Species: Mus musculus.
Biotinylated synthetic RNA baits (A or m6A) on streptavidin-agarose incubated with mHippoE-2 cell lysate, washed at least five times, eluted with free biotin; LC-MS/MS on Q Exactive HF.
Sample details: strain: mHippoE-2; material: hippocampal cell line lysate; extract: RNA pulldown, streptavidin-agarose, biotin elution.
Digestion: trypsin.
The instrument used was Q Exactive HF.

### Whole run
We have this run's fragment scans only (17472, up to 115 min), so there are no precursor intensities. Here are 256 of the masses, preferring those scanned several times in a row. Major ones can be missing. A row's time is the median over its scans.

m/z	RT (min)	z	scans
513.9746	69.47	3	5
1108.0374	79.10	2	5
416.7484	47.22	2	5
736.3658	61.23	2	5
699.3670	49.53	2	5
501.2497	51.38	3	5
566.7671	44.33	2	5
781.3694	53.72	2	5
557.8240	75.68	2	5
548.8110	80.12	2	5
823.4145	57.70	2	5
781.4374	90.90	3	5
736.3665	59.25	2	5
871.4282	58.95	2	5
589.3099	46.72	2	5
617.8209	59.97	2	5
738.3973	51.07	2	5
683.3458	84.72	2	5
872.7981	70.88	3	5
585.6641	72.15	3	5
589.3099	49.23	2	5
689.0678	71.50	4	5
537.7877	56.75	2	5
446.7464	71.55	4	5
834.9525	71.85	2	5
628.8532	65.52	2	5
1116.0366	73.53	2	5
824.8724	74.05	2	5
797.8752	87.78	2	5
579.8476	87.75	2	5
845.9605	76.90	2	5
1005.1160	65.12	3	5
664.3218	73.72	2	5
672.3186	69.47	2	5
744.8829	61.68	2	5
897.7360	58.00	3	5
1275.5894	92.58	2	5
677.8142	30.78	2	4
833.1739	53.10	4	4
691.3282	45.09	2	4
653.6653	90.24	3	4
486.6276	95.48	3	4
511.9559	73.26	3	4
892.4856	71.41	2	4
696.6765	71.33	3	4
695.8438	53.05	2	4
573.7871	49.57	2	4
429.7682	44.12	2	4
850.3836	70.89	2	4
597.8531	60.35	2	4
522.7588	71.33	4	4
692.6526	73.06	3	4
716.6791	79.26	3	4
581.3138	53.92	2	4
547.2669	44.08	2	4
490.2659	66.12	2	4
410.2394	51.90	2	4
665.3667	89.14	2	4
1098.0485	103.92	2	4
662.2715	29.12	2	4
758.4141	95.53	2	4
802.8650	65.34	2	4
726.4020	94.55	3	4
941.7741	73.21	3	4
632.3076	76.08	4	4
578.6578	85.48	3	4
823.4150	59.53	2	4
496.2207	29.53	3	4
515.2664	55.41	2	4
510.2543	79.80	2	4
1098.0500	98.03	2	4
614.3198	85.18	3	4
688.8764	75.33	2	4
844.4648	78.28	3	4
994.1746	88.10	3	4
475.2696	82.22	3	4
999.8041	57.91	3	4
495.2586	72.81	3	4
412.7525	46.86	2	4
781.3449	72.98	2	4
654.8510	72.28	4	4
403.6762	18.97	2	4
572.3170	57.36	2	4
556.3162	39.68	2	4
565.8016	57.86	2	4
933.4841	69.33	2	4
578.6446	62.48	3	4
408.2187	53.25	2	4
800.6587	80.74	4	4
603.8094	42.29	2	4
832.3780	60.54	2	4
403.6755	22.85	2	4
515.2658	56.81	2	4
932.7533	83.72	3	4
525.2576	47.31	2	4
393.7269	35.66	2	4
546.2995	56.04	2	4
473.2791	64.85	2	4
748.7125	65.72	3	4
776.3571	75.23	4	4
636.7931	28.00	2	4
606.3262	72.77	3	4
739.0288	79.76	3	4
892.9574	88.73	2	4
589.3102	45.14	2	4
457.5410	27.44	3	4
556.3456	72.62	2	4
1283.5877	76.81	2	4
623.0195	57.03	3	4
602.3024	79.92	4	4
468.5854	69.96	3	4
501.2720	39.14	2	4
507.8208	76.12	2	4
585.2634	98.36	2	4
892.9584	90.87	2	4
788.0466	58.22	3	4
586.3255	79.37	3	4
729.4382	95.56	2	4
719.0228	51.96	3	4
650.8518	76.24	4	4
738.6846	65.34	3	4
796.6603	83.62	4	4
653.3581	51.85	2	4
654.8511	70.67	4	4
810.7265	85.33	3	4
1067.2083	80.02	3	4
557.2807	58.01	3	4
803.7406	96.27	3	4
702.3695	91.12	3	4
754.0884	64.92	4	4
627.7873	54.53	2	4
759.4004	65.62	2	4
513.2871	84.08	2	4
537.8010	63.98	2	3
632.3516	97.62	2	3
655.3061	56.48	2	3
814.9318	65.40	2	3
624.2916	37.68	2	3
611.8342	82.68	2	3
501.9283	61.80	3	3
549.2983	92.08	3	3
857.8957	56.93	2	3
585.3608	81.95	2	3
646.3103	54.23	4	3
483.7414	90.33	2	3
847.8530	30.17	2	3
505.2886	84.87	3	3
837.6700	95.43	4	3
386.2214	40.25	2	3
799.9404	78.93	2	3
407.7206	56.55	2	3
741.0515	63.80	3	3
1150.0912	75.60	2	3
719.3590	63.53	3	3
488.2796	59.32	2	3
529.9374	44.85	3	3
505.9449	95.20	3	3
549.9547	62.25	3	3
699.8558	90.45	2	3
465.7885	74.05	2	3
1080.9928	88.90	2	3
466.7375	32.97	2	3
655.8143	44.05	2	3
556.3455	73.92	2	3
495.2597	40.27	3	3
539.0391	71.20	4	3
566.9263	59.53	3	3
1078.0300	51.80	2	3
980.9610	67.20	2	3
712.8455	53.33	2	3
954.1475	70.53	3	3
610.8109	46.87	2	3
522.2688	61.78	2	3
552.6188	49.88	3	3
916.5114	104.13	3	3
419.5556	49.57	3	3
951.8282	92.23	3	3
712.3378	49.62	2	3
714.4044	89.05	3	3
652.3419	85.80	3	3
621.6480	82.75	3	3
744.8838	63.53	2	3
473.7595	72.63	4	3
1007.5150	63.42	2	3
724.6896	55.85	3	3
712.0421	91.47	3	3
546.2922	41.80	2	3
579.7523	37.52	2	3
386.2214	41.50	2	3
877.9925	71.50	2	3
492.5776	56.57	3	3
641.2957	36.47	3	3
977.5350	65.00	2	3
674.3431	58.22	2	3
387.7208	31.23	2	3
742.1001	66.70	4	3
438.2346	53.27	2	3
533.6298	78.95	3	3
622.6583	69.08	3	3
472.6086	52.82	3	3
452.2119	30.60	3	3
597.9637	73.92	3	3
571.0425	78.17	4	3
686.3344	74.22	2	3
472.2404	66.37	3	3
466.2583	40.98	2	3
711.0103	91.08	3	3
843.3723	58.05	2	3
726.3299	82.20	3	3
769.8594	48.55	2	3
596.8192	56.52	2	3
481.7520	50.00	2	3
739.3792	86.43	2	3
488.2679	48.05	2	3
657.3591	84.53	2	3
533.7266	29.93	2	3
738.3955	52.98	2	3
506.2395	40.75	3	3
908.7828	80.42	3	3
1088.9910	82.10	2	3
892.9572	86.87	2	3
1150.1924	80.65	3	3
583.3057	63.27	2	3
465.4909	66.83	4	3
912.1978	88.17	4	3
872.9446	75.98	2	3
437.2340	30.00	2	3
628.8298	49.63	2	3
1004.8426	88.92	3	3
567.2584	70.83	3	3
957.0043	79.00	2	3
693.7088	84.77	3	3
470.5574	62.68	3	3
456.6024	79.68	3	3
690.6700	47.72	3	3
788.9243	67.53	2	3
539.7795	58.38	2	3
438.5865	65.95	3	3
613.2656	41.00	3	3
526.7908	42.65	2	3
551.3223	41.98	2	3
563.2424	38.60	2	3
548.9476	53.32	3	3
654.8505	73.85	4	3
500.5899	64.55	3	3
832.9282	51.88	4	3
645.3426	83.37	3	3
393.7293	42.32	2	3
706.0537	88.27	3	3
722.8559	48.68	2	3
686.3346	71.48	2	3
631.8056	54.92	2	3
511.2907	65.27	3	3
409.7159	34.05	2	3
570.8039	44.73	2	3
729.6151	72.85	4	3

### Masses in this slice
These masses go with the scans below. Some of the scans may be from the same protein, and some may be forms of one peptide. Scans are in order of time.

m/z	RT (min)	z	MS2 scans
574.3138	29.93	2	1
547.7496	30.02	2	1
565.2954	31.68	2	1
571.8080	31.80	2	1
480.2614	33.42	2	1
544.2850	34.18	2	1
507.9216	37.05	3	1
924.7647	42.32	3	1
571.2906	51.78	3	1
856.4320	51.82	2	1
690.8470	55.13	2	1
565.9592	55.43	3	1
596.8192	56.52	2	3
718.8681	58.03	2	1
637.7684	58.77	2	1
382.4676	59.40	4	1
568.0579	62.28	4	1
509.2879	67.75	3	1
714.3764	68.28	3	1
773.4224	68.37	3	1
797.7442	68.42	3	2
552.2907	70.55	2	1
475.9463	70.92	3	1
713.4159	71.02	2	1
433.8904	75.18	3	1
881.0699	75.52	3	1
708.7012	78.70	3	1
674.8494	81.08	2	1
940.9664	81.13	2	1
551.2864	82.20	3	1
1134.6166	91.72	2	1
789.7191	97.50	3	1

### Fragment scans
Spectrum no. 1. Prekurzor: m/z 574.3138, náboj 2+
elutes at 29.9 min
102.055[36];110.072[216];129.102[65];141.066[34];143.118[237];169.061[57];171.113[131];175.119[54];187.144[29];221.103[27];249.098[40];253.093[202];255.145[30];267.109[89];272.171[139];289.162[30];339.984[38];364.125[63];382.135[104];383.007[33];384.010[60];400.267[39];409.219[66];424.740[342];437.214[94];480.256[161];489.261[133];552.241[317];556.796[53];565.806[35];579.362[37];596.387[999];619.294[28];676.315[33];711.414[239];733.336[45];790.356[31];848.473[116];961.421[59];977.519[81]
Putative IDs:
  GIEHDPVKPR (confidence 99%)
Fragment annotation:
| m/z | ion |
|---|---|
| 102.055 | immonium E |
| 110.072 | immonium H |
| 143.118 | a2 |
| 171.113 | b2 |
| 175.119 | y1 |
| 249.098 | int. EH-H2O |
| 253.093 | int. HD |
| 255.145 | y2-NH3 |
| 267.109 | int. EH |
| 272.171 | y2 |
| 364.125 | int. EHD-H2O |
| 382.135 | int. EHD |
| 400.267 | y3 |
| 409.219 | a4 |
| 424.740 | y7++ |
| 437.214 | b4 |
| 480.256 | y8-H2O++ |
| 489.261 | y8++ |
| 552.241 | b5 |
| 565.806 | prec-NH3++ |
| 579.362 | y5-NH3 |
| 596.387 | y5 |
| 711.414 | y6 |
| 848.473 | y7 |
| 977.519 | y8 |

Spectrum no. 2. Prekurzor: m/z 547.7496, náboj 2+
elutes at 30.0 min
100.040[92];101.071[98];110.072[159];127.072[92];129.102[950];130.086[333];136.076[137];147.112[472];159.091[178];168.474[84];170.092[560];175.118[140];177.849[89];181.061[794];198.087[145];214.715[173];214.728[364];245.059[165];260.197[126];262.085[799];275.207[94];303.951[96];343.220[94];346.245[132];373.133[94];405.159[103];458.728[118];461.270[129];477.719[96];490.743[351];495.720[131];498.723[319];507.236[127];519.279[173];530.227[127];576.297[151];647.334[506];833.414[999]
Putative IDs:
  NM[Oxidation]WADDAKK (confidence 99%)
Fragment annotation:
| m/z | ion |
|---|---|
| 129.102 | y1-H2O |
| 130.086 | y1-NH3 |
| 147.112 | y1 |
| 159.091 | immonium W |
| 198.087 | b2-CH4SO |
| 245.059 | b2-NH3 |
| 262.085 | b2 |
| 275.207 | y2 |
| 346.245 | y3 |
| 373.133 | int. ADDA |
| 405.159 | int. M[Oxidation]WA |
| 461.270 | y4 |
| 576.297 | y5 |
| 647.334 | y6 |
| 833.414 | y7 |

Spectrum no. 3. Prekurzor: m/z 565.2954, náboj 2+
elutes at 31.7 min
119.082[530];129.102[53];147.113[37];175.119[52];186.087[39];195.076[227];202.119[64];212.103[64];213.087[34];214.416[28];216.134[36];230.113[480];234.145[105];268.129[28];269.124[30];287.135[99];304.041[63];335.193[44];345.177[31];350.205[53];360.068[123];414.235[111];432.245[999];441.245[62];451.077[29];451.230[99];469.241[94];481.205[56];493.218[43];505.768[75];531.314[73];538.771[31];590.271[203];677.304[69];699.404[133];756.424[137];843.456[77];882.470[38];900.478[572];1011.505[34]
Putative IDs:
  TQGSGPAVPTSK (confidence 99%)
Fragment annotation:
| m/z | ion |
|---|---|
| 129.102 | y1-H2O |
| 147.113 | y1 |
| 186.087 | int. QG |
| 202.119 | a2 |
| 212.103 | b2-H2O |
| 213.087 | b2-NH3 |
| 216.134 | y2-H2O |
| 230.113 | b2 |
| 234.145 | y2 |
| 269.124 | b3-H2O |
| 287.135 | b3 |
| 335.193 | y3 |
| 350.205 | y7++ |
| 414.235 | y4-H2O |
| 432.245 | y4 |
| 505.768 | y11-H2O++ |
| 531.314 | y5 |
| 699.404 | y7 |
| 756.424 | y8 |
| 843.456 | y9 |
| 882.470 | y10-H2O |
| 900.478 | y10 |
| 1011.505 | y11-NH3 |

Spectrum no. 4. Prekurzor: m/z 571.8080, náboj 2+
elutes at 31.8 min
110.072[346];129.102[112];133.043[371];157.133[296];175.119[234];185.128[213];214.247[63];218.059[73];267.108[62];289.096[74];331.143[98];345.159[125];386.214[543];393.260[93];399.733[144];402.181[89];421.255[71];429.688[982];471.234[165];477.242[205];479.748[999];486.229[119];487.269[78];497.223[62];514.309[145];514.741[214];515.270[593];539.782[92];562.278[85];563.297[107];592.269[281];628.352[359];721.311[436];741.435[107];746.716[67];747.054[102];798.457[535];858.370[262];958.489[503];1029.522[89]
Putative IDs:
  LAC[Carbamidomethyl]GLNKPNR (confidence 99%)
Fragment annotation:
| m/z | ion |
|---|---|
| 133.043 | immonium C(cam) |
| 157.133 | a2 |
| 175.119 | y1 |
| 185.128 | b2 |
| 218.059 | int. C[Carbamidomethyl]G |
| 289.096 | int. AC[Carbamidomethyl]G |
| 331.143 | int. C[Carbamidomethyl]GL |
| 345.159 | b3 |
| 386.214 | y3 |
| 399.733 | y7++ |
| 402.181 | b4 |
| 471.234 | y8-NH3++ |
| 479.748 | y8++ |
| 487.269 | a5 |
| 514.309 | y4 |
| 515.270 | b5 |
| 563.297 | prec-NH3++ |
| 628.352 | y5 |
| 741.435 | y6 |
| 798.457 | y7 |
| 958.489 | y8 |
| 1029.522 | y9 |
Probably mixed in: LGIHEDSTNR (2+, m/z 571.28): b4 421.255, y4 477.242, y5 592.269, y6 721.311, y7 858.370

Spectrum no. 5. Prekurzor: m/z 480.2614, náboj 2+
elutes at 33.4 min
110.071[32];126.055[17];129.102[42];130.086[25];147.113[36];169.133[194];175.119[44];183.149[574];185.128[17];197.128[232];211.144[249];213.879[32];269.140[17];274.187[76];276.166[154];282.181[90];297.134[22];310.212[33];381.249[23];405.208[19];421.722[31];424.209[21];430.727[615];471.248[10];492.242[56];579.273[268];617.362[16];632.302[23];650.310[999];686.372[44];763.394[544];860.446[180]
Putative IDs:
  VPIASSETR (confidence 99%)
Fragment annotation:
| m/z | ion |
|---|---|
| 169.133 | a2 |
| 175.119 | y1 |
| 183.149 | int. PI-CO |
| 185.128 | int. IA |
| 197.128 | b2 |
| 211.144 | int. PI |
| 276.166 | y2 |
| 282.181 | int. PIA |
| 310.212 | b3 |
| 381.249 | b4 |
| 405.208 | y3 |
| 421.722 | y8-H2O++ |
| 430.727 | y8++ |
| 492.242 | y4 |
| 579.273 | y5 |
| 632.302 | y6-H2O |
| 650.310 | y6 |
| 763.394 | y7 |
| 860.446 | y8 |

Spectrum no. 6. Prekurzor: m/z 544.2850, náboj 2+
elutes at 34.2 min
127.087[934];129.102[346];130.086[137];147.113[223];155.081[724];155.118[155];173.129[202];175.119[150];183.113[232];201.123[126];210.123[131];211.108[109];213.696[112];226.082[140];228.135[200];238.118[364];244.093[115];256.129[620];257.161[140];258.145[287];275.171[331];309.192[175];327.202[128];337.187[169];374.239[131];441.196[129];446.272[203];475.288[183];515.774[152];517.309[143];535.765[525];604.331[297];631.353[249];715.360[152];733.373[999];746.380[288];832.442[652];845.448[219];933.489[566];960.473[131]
Putative IDs:
  GPTVEETVQK (confidence 99%)
Fragment annotation:
| m/z | ion |
|---|---|
| 127.087 | a2 |
| 129.102 | y1-H2O |
| 130.086 | y1-NH3 |
| 147.113 | y1 |
| 155.081 | b2 |
| 173.129 | int. TV-CO |
| 183.113 | int. TV-H2O |
| 201.123 | int. TV |
| 228.135 | a3 |
| 238.118 | b3-H2O |
| 256.129 | b3 |
| 257.161 | y2-H2O |
| 258.145 | y2-NH3 |
| 275.171 | y2 |
| 337.187 | b4-H2O |
| 374.239 | y3 |
| 475.288 | y4 |
| 515.774 | y9++ |
| 604.331 | y5 |
| 715.360 | y6-H2O |
| 733.373 | y6 |
| 832.442 | y7 |
| 933.489 | y8 |
Probably mixed in: QDVDNASLAR (2+, m/z 544.77): y1 175.119, b2 244.093, y4 446.272, y5 517.309, y6 631.353, y7 746.380, y8 845.448, y9 960.473

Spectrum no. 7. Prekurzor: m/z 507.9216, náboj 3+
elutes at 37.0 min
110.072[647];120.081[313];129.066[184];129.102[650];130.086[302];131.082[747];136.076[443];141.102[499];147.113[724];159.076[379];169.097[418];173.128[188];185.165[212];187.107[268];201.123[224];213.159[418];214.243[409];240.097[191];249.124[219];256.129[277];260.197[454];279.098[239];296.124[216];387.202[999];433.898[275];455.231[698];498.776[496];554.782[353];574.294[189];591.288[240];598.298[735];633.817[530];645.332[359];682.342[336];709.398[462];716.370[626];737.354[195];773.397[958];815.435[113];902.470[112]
Putative IDs:
  SAPASPTHPGLM[Oxidation]SPR (confidence 90%)
Fragment annotation:
| m/z | ion |
|---|---|
| 110.072 | immonium H |
| 131.082 | a2 |
| 159.076 | b2 |
| 256.129 | b3 |
| 387.202 | y7++ |
| 455.231 | y13+++ |
| 554.782 | y10++ |
| 591.288 | int. PASPTH |
| 598.298 | y11++ |
| 633.817 | y12++ |
| 682.342 | y13++ |
| 709.398 | y7-CH4SO |
| 773.397 | y7 |
Probably mixed in: LSVAAQEAAR (2+, m/z 508.28): b2 201.123, y5 574.294, y6 645.332, y7 716.370, y8 815.435, y9 902.470

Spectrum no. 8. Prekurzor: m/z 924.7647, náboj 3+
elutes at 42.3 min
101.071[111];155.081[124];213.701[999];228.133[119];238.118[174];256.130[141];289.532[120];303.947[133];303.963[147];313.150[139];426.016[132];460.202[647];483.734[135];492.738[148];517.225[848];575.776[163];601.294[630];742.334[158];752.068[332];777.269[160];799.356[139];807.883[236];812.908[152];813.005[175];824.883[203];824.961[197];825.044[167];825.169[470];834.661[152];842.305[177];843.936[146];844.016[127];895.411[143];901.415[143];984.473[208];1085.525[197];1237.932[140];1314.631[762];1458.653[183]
Putative IDs:
  SRVEEPGGTATTQPTAM[Oxidation]AATGPQGPGTGE (confidence 90%)
Fragment annotation:
| m/z | ion |
|---|---|
| 101.071 | immonium Q |
| 155.081 | int. PG |
| 238.118 | int. TGP-H2O |
| 256.130 | int. TGP |
| 313.150 | int. PGGT |
| 460.202 | y5 |
| 483.734 | b10-H2O++ |
| 492.738 | b10++ |
| 517.225 | y6 |
| 601.294 | b5 |
| 742.334 | y8 |
| 799.356 | y9 |
| 901.415 | b18++ |
| 984.473 | b10 |
| 1085.525 | b11 |
| 1314.631 | b13 |
| 1458.653 | y16 |

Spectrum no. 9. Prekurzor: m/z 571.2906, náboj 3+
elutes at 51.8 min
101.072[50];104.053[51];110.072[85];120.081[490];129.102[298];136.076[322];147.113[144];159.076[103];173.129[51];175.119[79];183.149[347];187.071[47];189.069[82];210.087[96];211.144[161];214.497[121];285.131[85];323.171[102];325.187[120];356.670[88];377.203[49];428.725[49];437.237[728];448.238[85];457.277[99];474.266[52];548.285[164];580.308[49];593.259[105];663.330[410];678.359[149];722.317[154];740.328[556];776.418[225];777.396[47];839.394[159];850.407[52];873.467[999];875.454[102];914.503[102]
Putative IDs:
  M[Oxidation]KETSFVPLNTATEK (confidence 99%)
Fragment annotation:
| m/z | ion |
|---|---|
| 104.053 | immonium M |
| 120.081 | immonium F |
| 129.102 | y1-H2O |
| 147.113 | y1 |
| 183.149 | int. PL-CO |
| 211.144 | int. PL |
| 325.187 | int. PLN |
| 377.203 | y3 |
| 428.725 | y8-NH3++ |
| 437.237 | y8++ |
| 448.238 | y4 |
| 593.259 | b5 |
| 663.330 | y6 |
| 722.317 | b6-H2O |
| 740.328 | b6 |
| 776.418 | y7 |
| 839.394 | b7 |
| 873.467 | y8 |

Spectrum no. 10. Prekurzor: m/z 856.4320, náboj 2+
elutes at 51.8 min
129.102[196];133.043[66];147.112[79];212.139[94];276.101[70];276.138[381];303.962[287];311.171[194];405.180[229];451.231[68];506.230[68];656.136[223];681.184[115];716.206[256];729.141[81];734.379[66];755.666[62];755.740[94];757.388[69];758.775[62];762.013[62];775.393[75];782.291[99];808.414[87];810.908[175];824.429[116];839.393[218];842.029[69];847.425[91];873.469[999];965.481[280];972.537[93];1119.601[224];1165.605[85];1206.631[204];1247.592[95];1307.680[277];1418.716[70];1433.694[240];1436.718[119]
Same neutral mass as scan 9, at another charge and at about the same time. The peaks in common include that scan's b7, y1 and y8.
Putative IDs:
  M[Oxidation]KETSFVPLNTATEK (confidence 99%)
Fragment annotation:
| m/z | ion |
|---|---|
| 129.102 | y1-H2O |
| 147.112 | y1 |
| 212.139 | b2-CH4SO |
| 276.138 | b2 |
| 405.180 | b3 |
| 506.230 | b4 |
| 775.393 | b7-CH4SO |
| 824.429 | prec-CH4SO++ |
| 839.393 | b7 |
| 847.425 | prec-H2O++ |
| 873.469 | y8 |
| 972.537 | y9 |
| 1119.601 | y10 |
| 1206.631 | y11 |
| 1247.592 | b11-NH3 |
| 1307.680 | y12 |
| 1418.716 | b13-H2O |
| 1436.718 | b13 |

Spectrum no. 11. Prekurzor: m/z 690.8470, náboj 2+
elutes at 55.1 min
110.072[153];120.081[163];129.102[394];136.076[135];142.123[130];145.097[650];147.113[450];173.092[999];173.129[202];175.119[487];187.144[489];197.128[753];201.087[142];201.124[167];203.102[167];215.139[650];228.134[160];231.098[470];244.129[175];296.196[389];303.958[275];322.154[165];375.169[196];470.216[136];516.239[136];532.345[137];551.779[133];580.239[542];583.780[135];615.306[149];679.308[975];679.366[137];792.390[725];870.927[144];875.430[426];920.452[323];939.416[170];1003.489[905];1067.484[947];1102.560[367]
Putative IDs:
  LTVGAM[Oxidation]IVEEM[Oxidation]R (confidence 99%)
Fragment annotation:
| m/z | ion |
|---|---|
| 173.129 | int. TV-CO |
| 175.119 | y1 |
| 187.144 | a2 |
| 197.128 | b2-H2O |
| 201.124 | int. TV |
| 215.139 | b2 |
| 228.134 | int. VGA |
| 296.196 | b3-H2O |
| 322.154 | y2 |
| 375.169 | int. VGAM[Oxidation] |
| 470.216 | y7++ |
| 516.239 | y4-CH4SO |
| 551.779 | y10-CH4SO++ |
| 580.239 | y4 |
| 583.780 | y10++ |
| 615.306 | y5-CH4SO |
| 679.308 | y5 |
| 792.390 | y6 |
| 875.430 | y7-CH4SO |
| 1003.489 | y9-CH4SO |
| 1067.484 | y9 |
| 1102.560 | y10-CH4SO |

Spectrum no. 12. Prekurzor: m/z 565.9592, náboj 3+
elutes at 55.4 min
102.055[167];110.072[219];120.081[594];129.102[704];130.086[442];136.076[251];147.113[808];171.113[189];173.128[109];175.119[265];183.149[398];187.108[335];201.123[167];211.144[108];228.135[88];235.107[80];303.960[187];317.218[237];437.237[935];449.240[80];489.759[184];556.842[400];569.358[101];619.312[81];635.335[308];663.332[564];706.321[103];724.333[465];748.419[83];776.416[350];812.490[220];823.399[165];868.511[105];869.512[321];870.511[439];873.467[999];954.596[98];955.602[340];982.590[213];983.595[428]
Relative to scan 10, the neutral mass is about 15.99 Da lighter. Recurring here: scan 10's y1 and y8. Shifted by that mass: scan 10's b7 to 823.399.
Putative IDs:
  MKETSFVPLNTATEK (confidence 90%)
Fragment annotation:
| m/z | ion |
|---|---|
| 102.055 | immonium E |
| 120.081 | immonium F |
| 129.102 | y1-H2O |
| 130.086 | y1-NH3 |
| 147.113 | y1 |
| 183.149 | int. PL-CO |
| 211.144 | int. PL |
| 228.135 | int. LN |
| 235.107 | int. SF |
| 437.237 | y8++ |
| 663.332 | y6 |
| 706.321 | b6-H2O |
| 724.333 | b6 |
| 776.416 | y7 |
| 823.399 | b7 |
| 873.467 | y8 |

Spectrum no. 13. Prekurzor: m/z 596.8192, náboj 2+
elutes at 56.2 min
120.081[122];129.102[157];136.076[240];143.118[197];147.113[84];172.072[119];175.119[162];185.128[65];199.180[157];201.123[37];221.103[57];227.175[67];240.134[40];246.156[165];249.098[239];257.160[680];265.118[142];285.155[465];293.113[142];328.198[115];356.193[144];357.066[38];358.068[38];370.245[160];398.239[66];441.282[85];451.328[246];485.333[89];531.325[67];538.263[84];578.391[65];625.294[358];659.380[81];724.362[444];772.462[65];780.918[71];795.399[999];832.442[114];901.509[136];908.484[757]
Putative IDs:
  GGGIIAVSYEAR (confidence 99%)
Fragment annotation:
| m/z | ion |
|---|---|
| 136.076 | immonium Y |
| 172.072 | b3 |
| 175.119 | y1 |
| 185.128 | int. IA |
| 199.180 | int. II-CO |
| 227.175 | int. II |
| 246.156 | y2 |
| 257.160 | a4 |
| 265.118 | int. YE-CO |
| 285.155 | b4 |
| 293.113 | int. YE |
| 370.245 | a5 |
| 398.239 | b5 |
| 538.263 | y4 |
| 625.294 | y5 |
| 724.362 | y6 |
| 795.399 | y7 |
| 908.484 | y8 |

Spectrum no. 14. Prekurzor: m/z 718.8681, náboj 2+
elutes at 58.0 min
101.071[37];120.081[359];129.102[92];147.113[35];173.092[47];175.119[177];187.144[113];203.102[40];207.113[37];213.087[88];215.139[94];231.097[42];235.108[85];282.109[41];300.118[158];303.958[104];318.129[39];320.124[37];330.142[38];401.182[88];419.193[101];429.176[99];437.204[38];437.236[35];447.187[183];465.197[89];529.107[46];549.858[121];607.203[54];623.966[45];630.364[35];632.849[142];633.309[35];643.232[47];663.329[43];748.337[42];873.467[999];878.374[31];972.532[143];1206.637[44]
Relative to scan 12, this peptide measures about 259.13 Da lighter. Recurring here: that scan's y1, y6, y8 and y8++. Moved by the same mass: that scan's b6 to 465.197 (b4 here).
Putative IDs:
  ETSFVPLNTATEK (confidence 99%)
Fragment annotation:
| m/z | ion |
|---|---|
| 120.081 | immonium F |
| 129.102 | y1-H2O |
| 147.113 | y1 |
| 173.092 | int. TA |
| 203.102 | a2 |
| 207.113 | int. SF-CO |
| 213.087 | b2-H2O |
| 231.097 | b2 |
| 235.108 | int. SF |
| 300.118 | b3-H2O |
| 318.129 | b3 |
| 437.204 | a4 |
| 437.236 | y8++ |
| 447.187 | b4-H2O |
| 465.197 | b4 |
| 663.329 | y6 |
| 873.467 | y8 |
| 972.532 | y9 |
| 1206.637 | y11 |

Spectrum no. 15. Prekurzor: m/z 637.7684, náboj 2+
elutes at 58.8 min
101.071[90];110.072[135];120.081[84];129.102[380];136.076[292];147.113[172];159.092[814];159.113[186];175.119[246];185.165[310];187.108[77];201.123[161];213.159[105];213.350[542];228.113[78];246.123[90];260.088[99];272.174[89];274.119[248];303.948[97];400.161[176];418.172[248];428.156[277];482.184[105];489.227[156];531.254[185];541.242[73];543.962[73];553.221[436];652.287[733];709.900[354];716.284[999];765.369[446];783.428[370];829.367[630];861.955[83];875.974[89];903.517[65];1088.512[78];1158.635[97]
Putative IDs:
  N[Deamidated]GSWLYAM[Oxidation]C[Carbamidomethyl]R (confidence 98%)
Fragment annotation:
| m/z | ion |
|---|---|
| 136.076 | immonium Y |
| 159.092 | immonium W |
| 175.119 | y1 |
| 260.088 | b3 |
| 428.156 | b4-H2O |
| 482.184 | y3 |
| 541.242 | b5-H2O |
| 553.221 | y4 |
| 652.287 | y5-CH4SO |
| 716.284 | y5 |
| 765.369 | y6-CH4SO |
| 829.367 | y6 |

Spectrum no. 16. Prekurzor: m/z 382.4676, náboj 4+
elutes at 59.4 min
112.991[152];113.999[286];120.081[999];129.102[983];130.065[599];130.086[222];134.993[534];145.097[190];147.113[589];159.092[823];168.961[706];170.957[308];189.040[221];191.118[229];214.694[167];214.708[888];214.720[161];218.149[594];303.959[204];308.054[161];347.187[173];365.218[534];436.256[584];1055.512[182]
Putative IDs:
  ATGKPHTLWVAFAK (confidence 90%)
Fragment annotation:
| m/z | ion |
|---|---|
| 120.081 | immonium F |
| 129.102 | y1-H2O |
| 130.086 | y1-NH3 |
| 145.097 | a2 |
| 147.113 | y1 |
| 159.092 | immonium W |
| 218.149 | y2 |
| 347.187 | b7++ |
| 365.218 | y3 |
| 436.256 | y4 |

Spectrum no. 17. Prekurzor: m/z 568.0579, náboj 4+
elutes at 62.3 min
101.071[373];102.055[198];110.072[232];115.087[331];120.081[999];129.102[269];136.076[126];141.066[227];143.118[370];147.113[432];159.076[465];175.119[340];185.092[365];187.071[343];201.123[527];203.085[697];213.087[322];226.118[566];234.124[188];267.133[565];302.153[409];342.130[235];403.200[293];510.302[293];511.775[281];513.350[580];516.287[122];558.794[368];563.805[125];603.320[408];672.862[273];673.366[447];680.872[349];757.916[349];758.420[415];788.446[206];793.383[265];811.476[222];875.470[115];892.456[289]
Putative IDs:
  QTLVSHGSVPQLFSQM[Oxidation]PIRK (confidence 90%)
Fragment annotation:
| m/z | ion |
|---|---|
| 101.071 | a1 |
| 110.072 | immonium H |
| 120.081 | immonium F |
| 129.102 | y1-H2O |
| 147.113 | y1 |
| 213.087 | b2-NH3 |
| 511.775 | y8++ |
| 513.350 | y4 |
| 516.287 | y13+++ |
| 558.794 | b11-H2O++ |
| 563.805 | prec-NH3++++ |
| 680.872 | y11++ |
| 788.446 | y6 |
| 793.383 | b8-NH3 |
| 811.476 | y7-CH4SO |
| 875.470 | y7 |
| 892.456 | b9-NH3 |

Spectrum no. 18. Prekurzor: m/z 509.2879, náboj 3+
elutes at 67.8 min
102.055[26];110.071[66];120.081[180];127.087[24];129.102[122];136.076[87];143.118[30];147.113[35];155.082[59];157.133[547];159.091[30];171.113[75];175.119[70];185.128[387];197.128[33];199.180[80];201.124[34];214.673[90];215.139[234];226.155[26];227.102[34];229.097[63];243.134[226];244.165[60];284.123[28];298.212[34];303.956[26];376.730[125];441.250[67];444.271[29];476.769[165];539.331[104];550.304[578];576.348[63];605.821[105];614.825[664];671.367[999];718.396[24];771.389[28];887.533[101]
Putative IDs:
  ALLEFAEGRPLGPR (confidence 99%)
Fragment annotation:
| m/z | ion |
|---|---|
| 102.055 | immonium E |
| 120.081 | immonium F |
| 127.087 | int. GP-CO |
| 143.118 | int. LG-CO |
| 155.082 | int. GP |
| 157.133 | a2 |
| 171.113 | int. LG |
| 175.119 | y1 |
| 185.128 | b2 |
| 215.139 | int. LE-CO |
| 243.134 | int. LE |
| 298.212 | b3 |
| 376.730 | y7++ |
| 441.250 | y8++ |
| 476.769 | y9++ |
| 539.331 | y5 |
| 550.304 | y10++ |
| 605.821 | y11-H2O++ |
| 614.825 | y11++ |
| 671.367 | y12++ |

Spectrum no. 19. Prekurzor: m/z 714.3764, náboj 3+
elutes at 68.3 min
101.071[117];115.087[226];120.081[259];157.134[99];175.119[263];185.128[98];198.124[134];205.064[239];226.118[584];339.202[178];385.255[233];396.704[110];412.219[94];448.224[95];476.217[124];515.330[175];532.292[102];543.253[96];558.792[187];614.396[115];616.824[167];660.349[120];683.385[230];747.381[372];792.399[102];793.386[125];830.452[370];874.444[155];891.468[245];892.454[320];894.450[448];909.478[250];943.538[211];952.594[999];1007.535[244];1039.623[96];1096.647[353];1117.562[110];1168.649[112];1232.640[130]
Against scan 17, this peptide measures about 128.10 Da lighter. Moved by the same mass, divided by the ion's charge: that scan's y4 to 385.255 (y3 here), y6 to 660.349 (y5 here), y7 to 747.381 (y6 here), y11++ to 616.824 (y10++ here).
Putative IDs:
  QTLVSHGSVPQLFSQM[Oxidation]PIR (confidence 90%)
Fragment annotation:
| m/z | ion |
|---|---|
| 101.071 | a1 |
| 120.081 | immonium F |
| 175.119 | y1 |
| 198.124 | int. PQ-CO |
| 226.118 | int. PQ |
| 339.202 | int. PQL |
| 385.255 | y3 |
| 396.704 | b8-H2O++ |
| 412.219 | int. SVPQ |
| 532.292 | y4 |
| 558.792 | b11-H2O++ |
| 616.824 | y10++ |
| 660.349 | y5 |
| 683.385 | y6-CH4SO |
| 747.381 | y6 |
| 792.399 | b8-H2O |
| 793.386 | b8-NH3 |
| 830.452 | y7-CH4SO |
| 891.468 | b9-H2O |
| 892.454 | b9-NH3 |
| 894.450 | y7 |
| 909.478 | b9 |
| 943.538 | y8-CH4SO |
| 1007.535 | y8 |
| 1117.562 | b11-NH3 |
| 1168.649 | y10-CH4SO |
| 1232.640 | y10 |

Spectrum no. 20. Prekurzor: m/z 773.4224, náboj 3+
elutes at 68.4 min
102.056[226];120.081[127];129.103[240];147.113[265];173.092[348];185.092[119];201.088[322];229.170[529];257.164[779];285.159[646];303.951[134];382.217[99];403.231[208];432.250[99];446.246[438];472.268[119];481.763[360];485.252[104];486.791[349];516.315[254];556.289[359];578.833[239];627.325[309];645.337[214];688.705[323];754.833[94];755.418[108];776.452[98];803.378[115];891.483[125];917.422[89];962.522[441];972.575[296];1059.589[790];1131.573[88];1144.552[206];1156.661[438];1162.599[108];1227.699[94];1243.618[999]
Putative IDs:
  AEPAFRPPPQAPSPVNTSTLLK (confidence 90%)
Fragment annotation:
| m/z | ion |
|---|---|
| 102.056 | immonium E |
| 120.081 | immonium F |
| 129.103 | y1-H2O |
| 147.113 | y1 |
| 173.092 | a2 |
| 201.088 | b2 |
| 472.268 | int. PAFR |
| 486.791 | y9++ |
| 578.833 | y11++ |
| 776.452 | y7 |
| 972.575 | y9 |
| 1156.661 | y11 |
| 1162.599 | b11 |
| 1227.699 | y12 |

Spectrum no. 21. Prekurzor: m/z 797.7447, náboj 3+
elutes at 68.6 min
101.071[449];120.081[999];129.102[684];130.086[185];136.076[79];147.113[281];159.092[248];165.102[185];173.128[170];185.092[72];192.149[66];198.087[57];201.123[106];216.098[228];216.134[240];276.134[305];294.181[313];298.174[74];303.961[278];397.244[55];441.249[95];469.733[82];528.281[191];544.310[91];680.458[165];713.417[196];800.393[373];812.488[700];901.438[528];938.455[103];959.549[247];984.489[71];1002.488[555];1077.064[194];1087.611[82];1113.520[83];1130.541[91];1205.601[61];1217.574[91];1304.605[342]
Putative IDs:
  LSSKPSLVFQSSQTTGSQSFFK (confidence 99%)
Fragment annotation:
| m/z | ion |
|---|---|
| 101.071 | immonium Q |
| 120.081 | immonium F |
| 129.102 | y1-H2O |
| 130.086 | y1-NH3 |
| 147.113 | y1 |
| 173.128 | a2 |
| 185.092 | int. PS |
| 198.087 | int. QS-H2O |
| 201.123 | b2 |
| 216.098 | int. QS |
| 216.134 | int. SK |
| 276.134 | int. FQ |
| 294.181 | y2 |
| 298.174 | int. PSL |
| 397.244 | int. PSLV |
| 441.249 | y3 |
| 528.281 | y4 |
| 544.310 | b10++ |
| 713.417 | b7 |
| 800.393 | y7 |
| 812.488 | b8 |
| 901.438 | y8 |
| 959.549 | b9 |
| 1002.488 | y9 |
| 1087.611 | b10 |
| 1113.520 | y10-NH3 |
| 1130.541 | y10 |
| 1217.574 | y11 |
| 1304.605 | y12 |

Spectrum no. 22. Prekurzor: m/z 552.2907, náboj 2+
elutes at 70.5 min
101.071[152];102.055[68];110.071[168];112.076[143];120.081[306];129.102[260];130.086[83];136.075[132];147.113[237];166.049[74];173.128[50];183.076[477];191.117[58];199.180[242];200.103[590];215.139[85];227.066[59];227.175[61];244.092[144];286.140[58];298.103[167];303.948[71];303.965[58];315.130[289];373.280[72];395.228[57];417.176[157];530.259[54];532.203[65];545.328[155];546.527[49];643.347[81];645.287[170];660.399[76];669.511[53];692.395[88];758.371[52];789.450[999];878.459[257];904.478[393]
Putative IDs:
  AQDPFGDLIK (confidence 99%)
Fragment annotation:
| m/z | ion |
|---|---|
| 101.071 | immonium Q |
| 120.081 | immonium F |
| 129.102 | y1-H2O |
| 130.086 | y1-NH3 |
| 147.113 | y1 |
| 183.076 | b2-NH3 |
| 199.180 | int. LI-CO |
| 200.103 | b2 |
| 227.175 | int. LI |
| 244.092 | int. QD |
| 286.140 | int. GDL |
| 298.103 | b3-NH3 |
| 315.130 | b3 |
| 373.280 | y3 |
| 395.228 | y7++ |
| 417.176 | int. DPFG |
| 530.259 | int. PFGDL |
| 545.328 | y5 |
| 643.347 | int. PFGDLI |
| 692.395 | y6 |
| 789.450 | y7 |
| 904.478 | y8 |

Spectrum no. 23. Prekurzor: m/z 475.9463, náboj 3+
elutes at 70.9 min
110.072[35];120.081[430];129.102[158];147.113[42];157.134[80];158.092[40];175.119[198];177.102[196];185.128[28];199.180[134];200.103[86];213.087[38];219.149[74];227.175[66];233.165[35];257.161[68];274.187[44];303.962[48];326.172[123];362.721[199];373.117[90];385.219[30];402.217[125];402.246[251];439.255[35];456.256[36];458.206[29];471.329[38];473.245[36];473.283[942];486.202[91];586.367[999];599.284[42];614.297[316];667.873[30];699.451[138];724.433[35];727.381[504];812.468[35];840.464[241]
Putative IDs:
  KLC[Carbamidomethyl]PDLLLAQVR (confidence 99%)
Fragment annotation:
| m/z | ion |
|---|---|
| 157.134 | int. LA-CO |
| 158.092 | y1-NH3 |
| 175.119 | y1 |
| 185.128 | int. LA |
| 199.180 | int. LL-CO |
| 200.103 | int. AQ |
| 213.087 | int. PD |
| 227.175 | int. LL |
| 257.161 | y2-NH3 |
| 274.187 | y2 |
| 326.172 | int. PDL |
| 373.117 | int. C[Carbamidomethyl]PD |
| 385.219 | y3-NH3 |
| 402.217 | b3 |
| 402.246 | y3 |
| 439.255 | int. PDLL |
| 456.256 | y4-NH3 |
| 473.283 | y4 |
| 486.202 | int. LC[Carbamidomethyl]PD |
| 586.367 | y5 |
| 614.297 | b5 |
| 699.451 | y6 |
| 727.381 | b6 |
| 812.468 | a7 |
| 840.464 | b7 |

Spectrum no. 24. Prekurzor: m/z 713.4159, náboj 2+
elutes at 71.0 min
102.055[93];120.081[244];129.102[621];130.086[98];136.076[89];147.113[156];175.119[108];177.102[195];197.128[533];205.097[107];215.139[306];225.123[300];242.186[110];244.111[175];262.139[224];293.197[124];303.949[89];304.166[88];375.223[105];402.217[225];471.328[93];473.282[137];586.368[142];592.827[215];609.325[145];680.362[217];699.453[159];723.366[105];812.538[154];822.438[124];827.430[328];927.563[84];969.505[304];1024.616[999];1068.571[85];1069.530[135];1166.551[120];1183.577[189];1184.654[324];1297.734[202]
Same neutral mass as scan 23, in a different charge state and at about the same time. The peaks in common include that scan's b3, y1, y4, y5 and y6.
Putative IDs:
  KLC[Carbamidomethyl]PDLLLAQVR (confidence 99%)
Fragment annotation:
| m/z | ion |
|---|---|
| 175.119 | y1 |
| 242.186 | b2 |
| 402.217 | b3 |
| 473.282 | y4 |
| 586.368 | y5 |
| 592.827 | y10++ |
| 699.453 | y6 |
| 812.538 | y7 |
| 927.563 | y8 |
| 1024.616 | y9 |
| 1184.654 | y10 |
| 1297.734 | y11 |
Probably mixed in: LGSTVFVANLDYK (2+, m/z 713.88): y1 147.113, y6 723.366, y7 822.438, y8 969.505, y9 1068.571

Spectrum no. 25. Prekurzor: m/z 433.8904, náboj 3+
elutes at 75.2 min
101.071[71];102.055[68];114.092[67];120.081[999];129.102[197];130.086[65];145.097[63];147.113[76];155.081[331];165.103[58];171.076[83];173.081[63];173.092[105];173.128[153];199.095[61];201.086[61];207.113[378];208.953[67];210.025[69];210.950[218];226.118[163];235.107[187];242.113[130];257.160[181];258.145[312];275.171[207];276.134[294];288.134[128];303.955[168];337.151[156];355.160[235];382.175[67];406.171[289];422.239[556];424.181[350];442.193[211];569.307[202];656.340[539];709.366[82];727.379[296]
Putative IDs:
  EAATSLASFFQK (confidence 99%)
Fragment annotation:
| m/z | ion |
|---|---|
| 101.071 | immonium Q |
| 102.055 | a1 |
| 120.081 | immonium F |
| 129.102 | y1-H2O |
| 130.086 | y1-NH3 |
| 147.113 | y1 |
| 173.092 | a2 |
| 201.086 | b2 |
| 207.113 | int. SF-CO |
| 235.107 | int. SF |
| 257.160 | y2-H2O |
| 258.145 | y2-NH3 |
| 275.171 | y2 |
| 276.134 | int. FQ |
| 355.160 | b4-H2O |
| 382.175 | int. SFF |
| 422.239 | y3 |
| 442.193 | b5-H2O |
| 569.307 | y4 |
| 656.340 | y5 |
| 709.366 | y6-H2O |
| 727.379 | y6 |

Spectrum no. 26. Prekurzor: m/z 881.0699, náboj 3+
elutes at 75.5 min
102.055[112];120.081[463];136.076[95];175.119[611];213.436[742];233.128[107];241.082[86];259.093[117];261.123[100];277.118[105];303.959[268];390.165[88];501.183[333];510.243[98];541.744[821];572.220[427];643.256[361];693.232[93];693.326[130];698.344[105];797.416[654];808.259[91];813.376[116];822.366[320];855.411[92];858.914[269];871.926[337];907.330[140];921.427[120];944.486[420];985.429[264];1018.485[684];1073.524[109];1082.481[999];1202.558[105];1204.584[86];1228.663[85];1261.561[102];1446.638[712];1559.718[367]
Putative IDs:
  SERPDLVFEEEDLPYEEEIM[Oxidation]R (confidence 99%)
Fragment annotation:
| m/z | ion |
|---|---|
| 102.055 | immonium E |
| 120.081 | immonium F |
| 136.076 | immonium Y |
| 175.119 | y1 |
| 233.128 | int. PY-CO |
| 241.082 | int. EE-H2O |
| 259.093 | int. EE |
| 261.123 | int. PY |
| 277.118 | int. FE |
| 390.165 | int. PYE |
| 541.744 | y8++ |
| 693.326 | y5 |
| 698.344 | b6 |
| 797.416 | b7 |
| 822.366 | y6 |
| 921.427 | y7-CH4SO |
| 944.486 | b8 |
| 985.429 | y7 |
| 1018.485 | y8-CH4SO |
| 1073.524 | b9 |
| 1082.481 | y8 |
| 1202.558 | b10 |
| 1446.638 | b12 |
| 1559.718 | b13 |

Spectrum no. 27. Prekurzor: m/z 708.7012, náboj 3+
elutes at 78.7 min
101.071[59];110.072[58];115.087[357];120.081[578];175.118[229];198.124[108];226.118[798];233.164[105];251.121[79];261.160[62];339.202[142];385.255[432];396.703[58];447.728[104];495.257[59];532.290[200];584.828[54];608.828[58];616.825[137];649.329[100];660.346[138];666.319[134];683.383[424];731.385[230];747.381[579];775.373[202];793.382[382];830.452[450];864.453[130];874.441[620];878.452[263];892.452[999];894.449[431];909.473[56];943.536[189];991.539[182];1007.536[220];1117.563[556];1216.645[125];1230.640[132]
Relative to scan 19, the neutral mass is about 17.03 Da lighter. The peaks in common include that scan's y1, y3, y4, y5, y6, y7, y8 and y10++. Moved by the same mass: that scan's b9 to 892.452.
Putative IDs:
  [Gln->pyro-Glu]-QTLVSHGSVPQLFSQM[Oxidation]PIR (confidence 99%)
Fragment annotation:
| m/z | ion |
|---|---|
| 101.071 | immonium Q |
| 110.072 | immonium H |
| 120.081 | immonium F |
| 175.118 | y1 |
| 198.124 | int. PQ-CO |
| 226.118 | int. PQ |
| 233.164 | int. LF-CO |
| 261.160 | int. LF |
| 339.202 | int. PQL |
| 385.255 | y3 |
| 447.728 | y7++ |
| 495.257 | b10++ |
| 532.290 | y4 |
| 584.828 | y10-CH4SO++ |
| 616.825 | y10++ |
| 649.329 | b6 |
| 660.346 | y5 |
| 683.383 | y6-CH4SO |
| 747.381 | y6 |
| 775.373 | b8-H2O |
| 793.382 | b8 |
| 830.452 | y7-CH4SO |
| 864.453 | a9 |
| 874.441 | b9-H2O |
| 892.452 | b9 |
| 894.449 | y7 |
| 943.536 | y8-CH4SO |
| 1007.536 | y8 |
| 1117.563 | b11 |
| 1230.640 | b12 |

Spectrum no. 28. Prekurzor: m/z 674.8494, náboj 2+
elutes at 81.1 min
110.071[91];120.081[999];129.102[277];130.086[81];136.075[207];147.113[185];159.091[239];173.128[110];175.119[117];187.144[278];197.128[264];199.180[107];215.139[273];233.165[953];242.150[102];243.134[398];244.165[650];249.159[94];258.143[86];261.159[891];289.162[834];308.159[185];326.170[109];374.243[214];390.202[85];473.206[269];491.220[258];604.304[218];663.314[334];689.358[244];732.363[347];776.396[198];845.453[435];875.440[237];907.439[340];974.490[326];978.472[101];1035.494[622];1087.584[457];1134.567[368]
Compared with scan 11, the neutral mass is about 32.00 Da lighter. Recurring here: scan 11's b2 and y1. Shifted by that mass: scan 11's y9 to 1035.494.
Putative IDs:
  LTVGAMIVEEMR (confidence 99%)
Fragment annotation:
| m/z | ion |
|---|---|
| 175.119 | y1 |
| 187.144 | a2 |
| 197.128 | b2-H2O |
| 215.139 | b2 |
| 258.143 | int. TVG |
| 663.314 | y5 |
| 776.396 | y6 |
| 907.439 | y7 |
| 978.472 | y8 |
| 1035.494 | y9 |
| 1134.567 | y10 |

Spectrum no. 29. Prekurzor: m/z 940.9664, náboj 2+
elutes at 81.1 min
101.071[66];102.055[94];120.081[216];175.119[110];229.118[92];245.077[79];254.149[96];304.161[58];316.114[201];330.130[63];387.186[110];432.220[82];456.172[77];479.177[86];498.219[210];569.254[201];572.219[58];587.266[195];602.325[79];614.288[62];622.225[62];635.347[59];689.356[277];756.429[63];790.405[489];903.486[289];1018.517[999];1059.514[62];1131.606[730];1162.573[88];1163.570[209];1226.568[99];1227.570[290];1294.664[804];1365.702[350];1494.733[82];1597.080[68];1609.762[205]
Putative IDs:
  ASIDEAYIDLTSAVQER (confidence 99%)
Fragment annotation:
| m/z | ion |
|---|---|
| 101.071 | immonium Q |
| 102.055 | immonium E |
| 175.119 | y1 |
| 229.118 | int. ID |
| 245.077 | int. DE |
| 254.149 | b3-H2O |
| 304.161 | y2 |
| 316.114 | int. DEA |
| 387.186 | b4 |
| 432.220 | y3 |
| 479.177 | int. DEAY |
| 498.219 | b5-H2O |
| 569.254 | b6-H2O |
| 587.266 | b6 |
| 602.325 | y5 |
| 689.356 | y6 |
| 790.405 | y7 |
| 903.486 | y8 |
| 1018.517 | y9 |
| 1131.606 | y10 |
| 1294.664 | y11 |
| 1365.702 | y12 |
| 1494.733 | y13 |
| 1609.762 | y14 |

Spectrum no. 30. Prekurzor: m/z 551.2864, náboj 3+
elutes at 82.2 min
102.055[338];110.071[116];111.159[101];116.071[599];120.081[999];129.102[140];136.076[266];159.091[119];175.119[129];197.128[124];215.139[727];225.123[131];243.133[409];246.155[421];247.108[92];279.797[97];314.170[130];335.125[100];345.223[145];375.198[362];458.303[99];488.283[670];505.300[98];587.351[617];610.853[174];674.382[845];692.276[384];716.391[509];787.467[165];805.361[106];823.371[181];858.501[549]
Putative IDs:
  EWGHAELLEVLEAR (confidence 99%)
Fragment annotation:
| m/z | ion |
|---|---|
| 102.055 | a1 |
| 110.071 | immonium H |
| 159.091 | immonium W |
| 175.119 | y1 |
| 246.155 | y2 |
| 314.170 | int. AEL |
| 375.198 | y3 |
| 488.283 | y4 |
| 587.351 | y5 |
| 692.276 | b6-H2O |
| 716.391 | y6 |
| 805.361 | b7-H2O |
| 823.371 | b7 |

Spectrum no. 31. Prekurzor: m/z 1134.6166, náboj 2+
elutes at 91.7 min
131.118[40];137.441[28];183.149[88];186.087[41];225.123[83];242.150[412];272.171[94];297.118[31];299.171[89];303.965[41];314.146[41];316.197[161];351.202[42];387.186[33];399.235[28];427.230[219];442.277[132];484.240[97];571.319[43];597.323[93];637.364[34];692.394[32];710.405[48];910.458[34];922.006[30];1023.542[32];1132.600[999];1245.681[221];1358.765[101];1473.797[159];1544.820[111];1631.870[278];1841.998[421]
Putative IDs:
  LQGQPISADLLPSTYIEGLPR (confidence 99%)
Fragment annotation:
| m/z | ion |
|---|---|
| 186.087 | int. QG |
| 225.123 | b2-NH3 |
| 242.150 | b2 |
| 272.171 | y2 |
| 299.171 | b3 |
| 314.146 | int. QGQ |
| 387.186 | int. ISAD |
| 399.235 | a4 |
| 427.230 | b4 |
| 442.277 | y4 |
| 484.240 | int. PISAD |
| 571.319 | y5 |
| 597.323 | int. PISADL |
| 637.364 | b6 |
| 910.458 | b9 |
| 1023.542 | b10 |
| 1132.600 | y10 |
| 1245.681 | y11 |
| 1358.765 | y12 |
| 1473.797 | y13 |
| 1544.820 | y14 |
| 1631.870 | y15 |
| 1841.998 | y17 |

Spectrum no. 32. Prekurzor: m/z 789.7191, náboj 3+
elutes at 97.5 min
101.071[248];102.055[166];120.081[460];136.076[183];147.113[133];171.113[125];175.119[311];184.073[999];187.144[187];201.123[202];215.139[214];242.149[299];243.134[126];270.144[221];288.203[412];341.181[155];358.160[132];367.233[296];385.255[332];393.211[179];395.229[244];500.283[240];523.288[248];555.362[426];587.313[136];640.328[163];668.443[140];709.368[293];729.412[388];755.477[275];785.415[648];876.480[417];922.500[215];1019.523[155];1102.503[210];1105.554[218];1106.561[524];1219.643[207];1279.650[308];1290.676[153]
Putative IDs:
  [Gln->pyro-Glu]-QGLLQWLDSLQSDDPTSPDLR (confidence 90%)
Fragment annotation:
| m/z | ion |
|---|---|
| 101.071 | immonium Q |
| 175.119 | y1 |
| 288.203 | y2 |
| 367.233 | a4 |
| 393.211 | y7++ |
| 395.229 | b4 |
| 500.283 | y4 |
| 523.288 | b5 |
| 587.313 | y5 |
| 709.368 | b6 |
| 785.415 | y7 |
| 1102.503 | y10 |

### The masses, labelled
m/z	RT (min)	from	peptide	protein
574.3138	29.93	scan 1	GIEHDPVKPR	Polh
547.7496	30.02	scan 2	NM[Oxidation]WADDAKK	Polh
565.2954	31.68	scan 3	TQGSGPAVPTSK	Polh
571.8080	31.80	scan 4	LAC[Carbamidomethyl]GLNKPNR	Polh
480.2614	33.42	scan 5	VPIASSETR	Polh
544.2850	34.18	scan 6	GPTVEETVQK	Polh
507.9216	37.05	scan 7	SAPASPTHPGLM[Oxidation]SPR	Foxk1
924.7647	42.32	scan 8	SRVEEPGGTATTQPTAM[Oxidation]AATGPQGPGTGE	Foxk1
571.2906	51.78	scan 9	M[Oxidation]KETSFVPLNTATEK	Polh
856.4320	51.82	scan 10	M[Oxidation]KETSFVPLNTATEK	Polh
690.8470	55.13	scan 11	LTVGAM[Oxidation]IVEEM[Oxidation]R	Polh
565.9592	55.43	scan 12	MKETSFVPLNTATEK	Polh
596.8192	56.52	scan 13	GGGIIAVSYEAR	Polh
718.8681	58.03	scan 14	ETSFVPLNTATEK	Polh
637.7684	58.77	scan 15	N[Deamidated]GSWLYAM[Oxidation]C[Carbamidomethyl]R	Polh
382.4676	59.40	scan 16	ATGKPHTLWVAFAK	Xab2
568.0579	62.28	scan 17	QTLVSHGSVPQLFSQM[Oxidation]PIRK	Polh
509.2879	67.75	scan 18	ALLEFAEGRPLGPR	Polrmt
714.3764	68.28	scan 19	QTLVSHGSVPQLFSQM[Oxidation]PIR	Polh
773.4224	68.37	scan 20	AEPAFRPPPQAPSPVNTSTLLK	Polrmt
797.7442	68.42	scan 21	LSSKPSLVFQSSQTTGSQSFFK	Polh
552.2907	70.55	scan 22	AQDPFGDLIK	Dhx58
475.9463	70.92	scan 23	KLC[Carbamidomethyl]PDLLLAQVR	Polh
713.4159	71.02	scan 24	KLC[Carbamidomethyl]PDLLLAQVR	Polh
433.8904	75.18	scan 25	EAATSLASFFQK	Polh
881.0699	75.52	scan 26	SERPDLVFEEEDLPYEEEIM[Oxidation]R	Xab2
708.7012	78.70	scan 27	[Gln->pyro-Glu]-QTLVSHGSVPQLFSQM[Oxidation]PIR	Polh
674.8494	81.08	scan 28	LTVGAMIVEEMR	Polh
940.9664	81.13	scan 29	ASIDEAYIDLTSAVQER	Polh
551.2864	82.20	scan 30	EWGHAELLEVLEAR	Polrmt
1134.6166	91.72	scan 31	LQGQPISADLLPSTYIEGLPR	Polh
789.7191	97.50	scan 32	[Gln->pyro-Glu]-QGLLQWLDSLQSDDPTSPDLR	Polh

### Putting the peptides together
- Scans 1, 2, 3, 4, 5, 6, 9, 10, 11, 12, 13, 14, 15, 17, 19, 21, 23, 24, 25, 27, 28, 29, 31 and 32: 19 peptides of DNA polymerase eta (Polh, Q9JJN0). These scans cover residues 44-55, 62-81, 112-128, 132-162, 168-200, 224-253, 293-312, 453-485 and 492-528 of its 694 residues.
- Scans 7 and 8: 2 peptides of Forkhead box protein K1 (Foxk1, P42128). These scans cover residues 402-416 and 691-719 of its 719 residues.
- Scans 16 and 26: 2 peptides of Pre-mRNA-splicing factor SYF1 (Xab2, Q9DCD2). These scans cover residues 10-30 and 390-403 of its 855 residues.
- Scans 18, 20 and 30: 3 peptides of DNA-directed RNA polymerase, mitochondrial (Polrmt, Q8BKF1). These scans cover residues 54-67, 326-347 and 794-807 of its 1207 residues.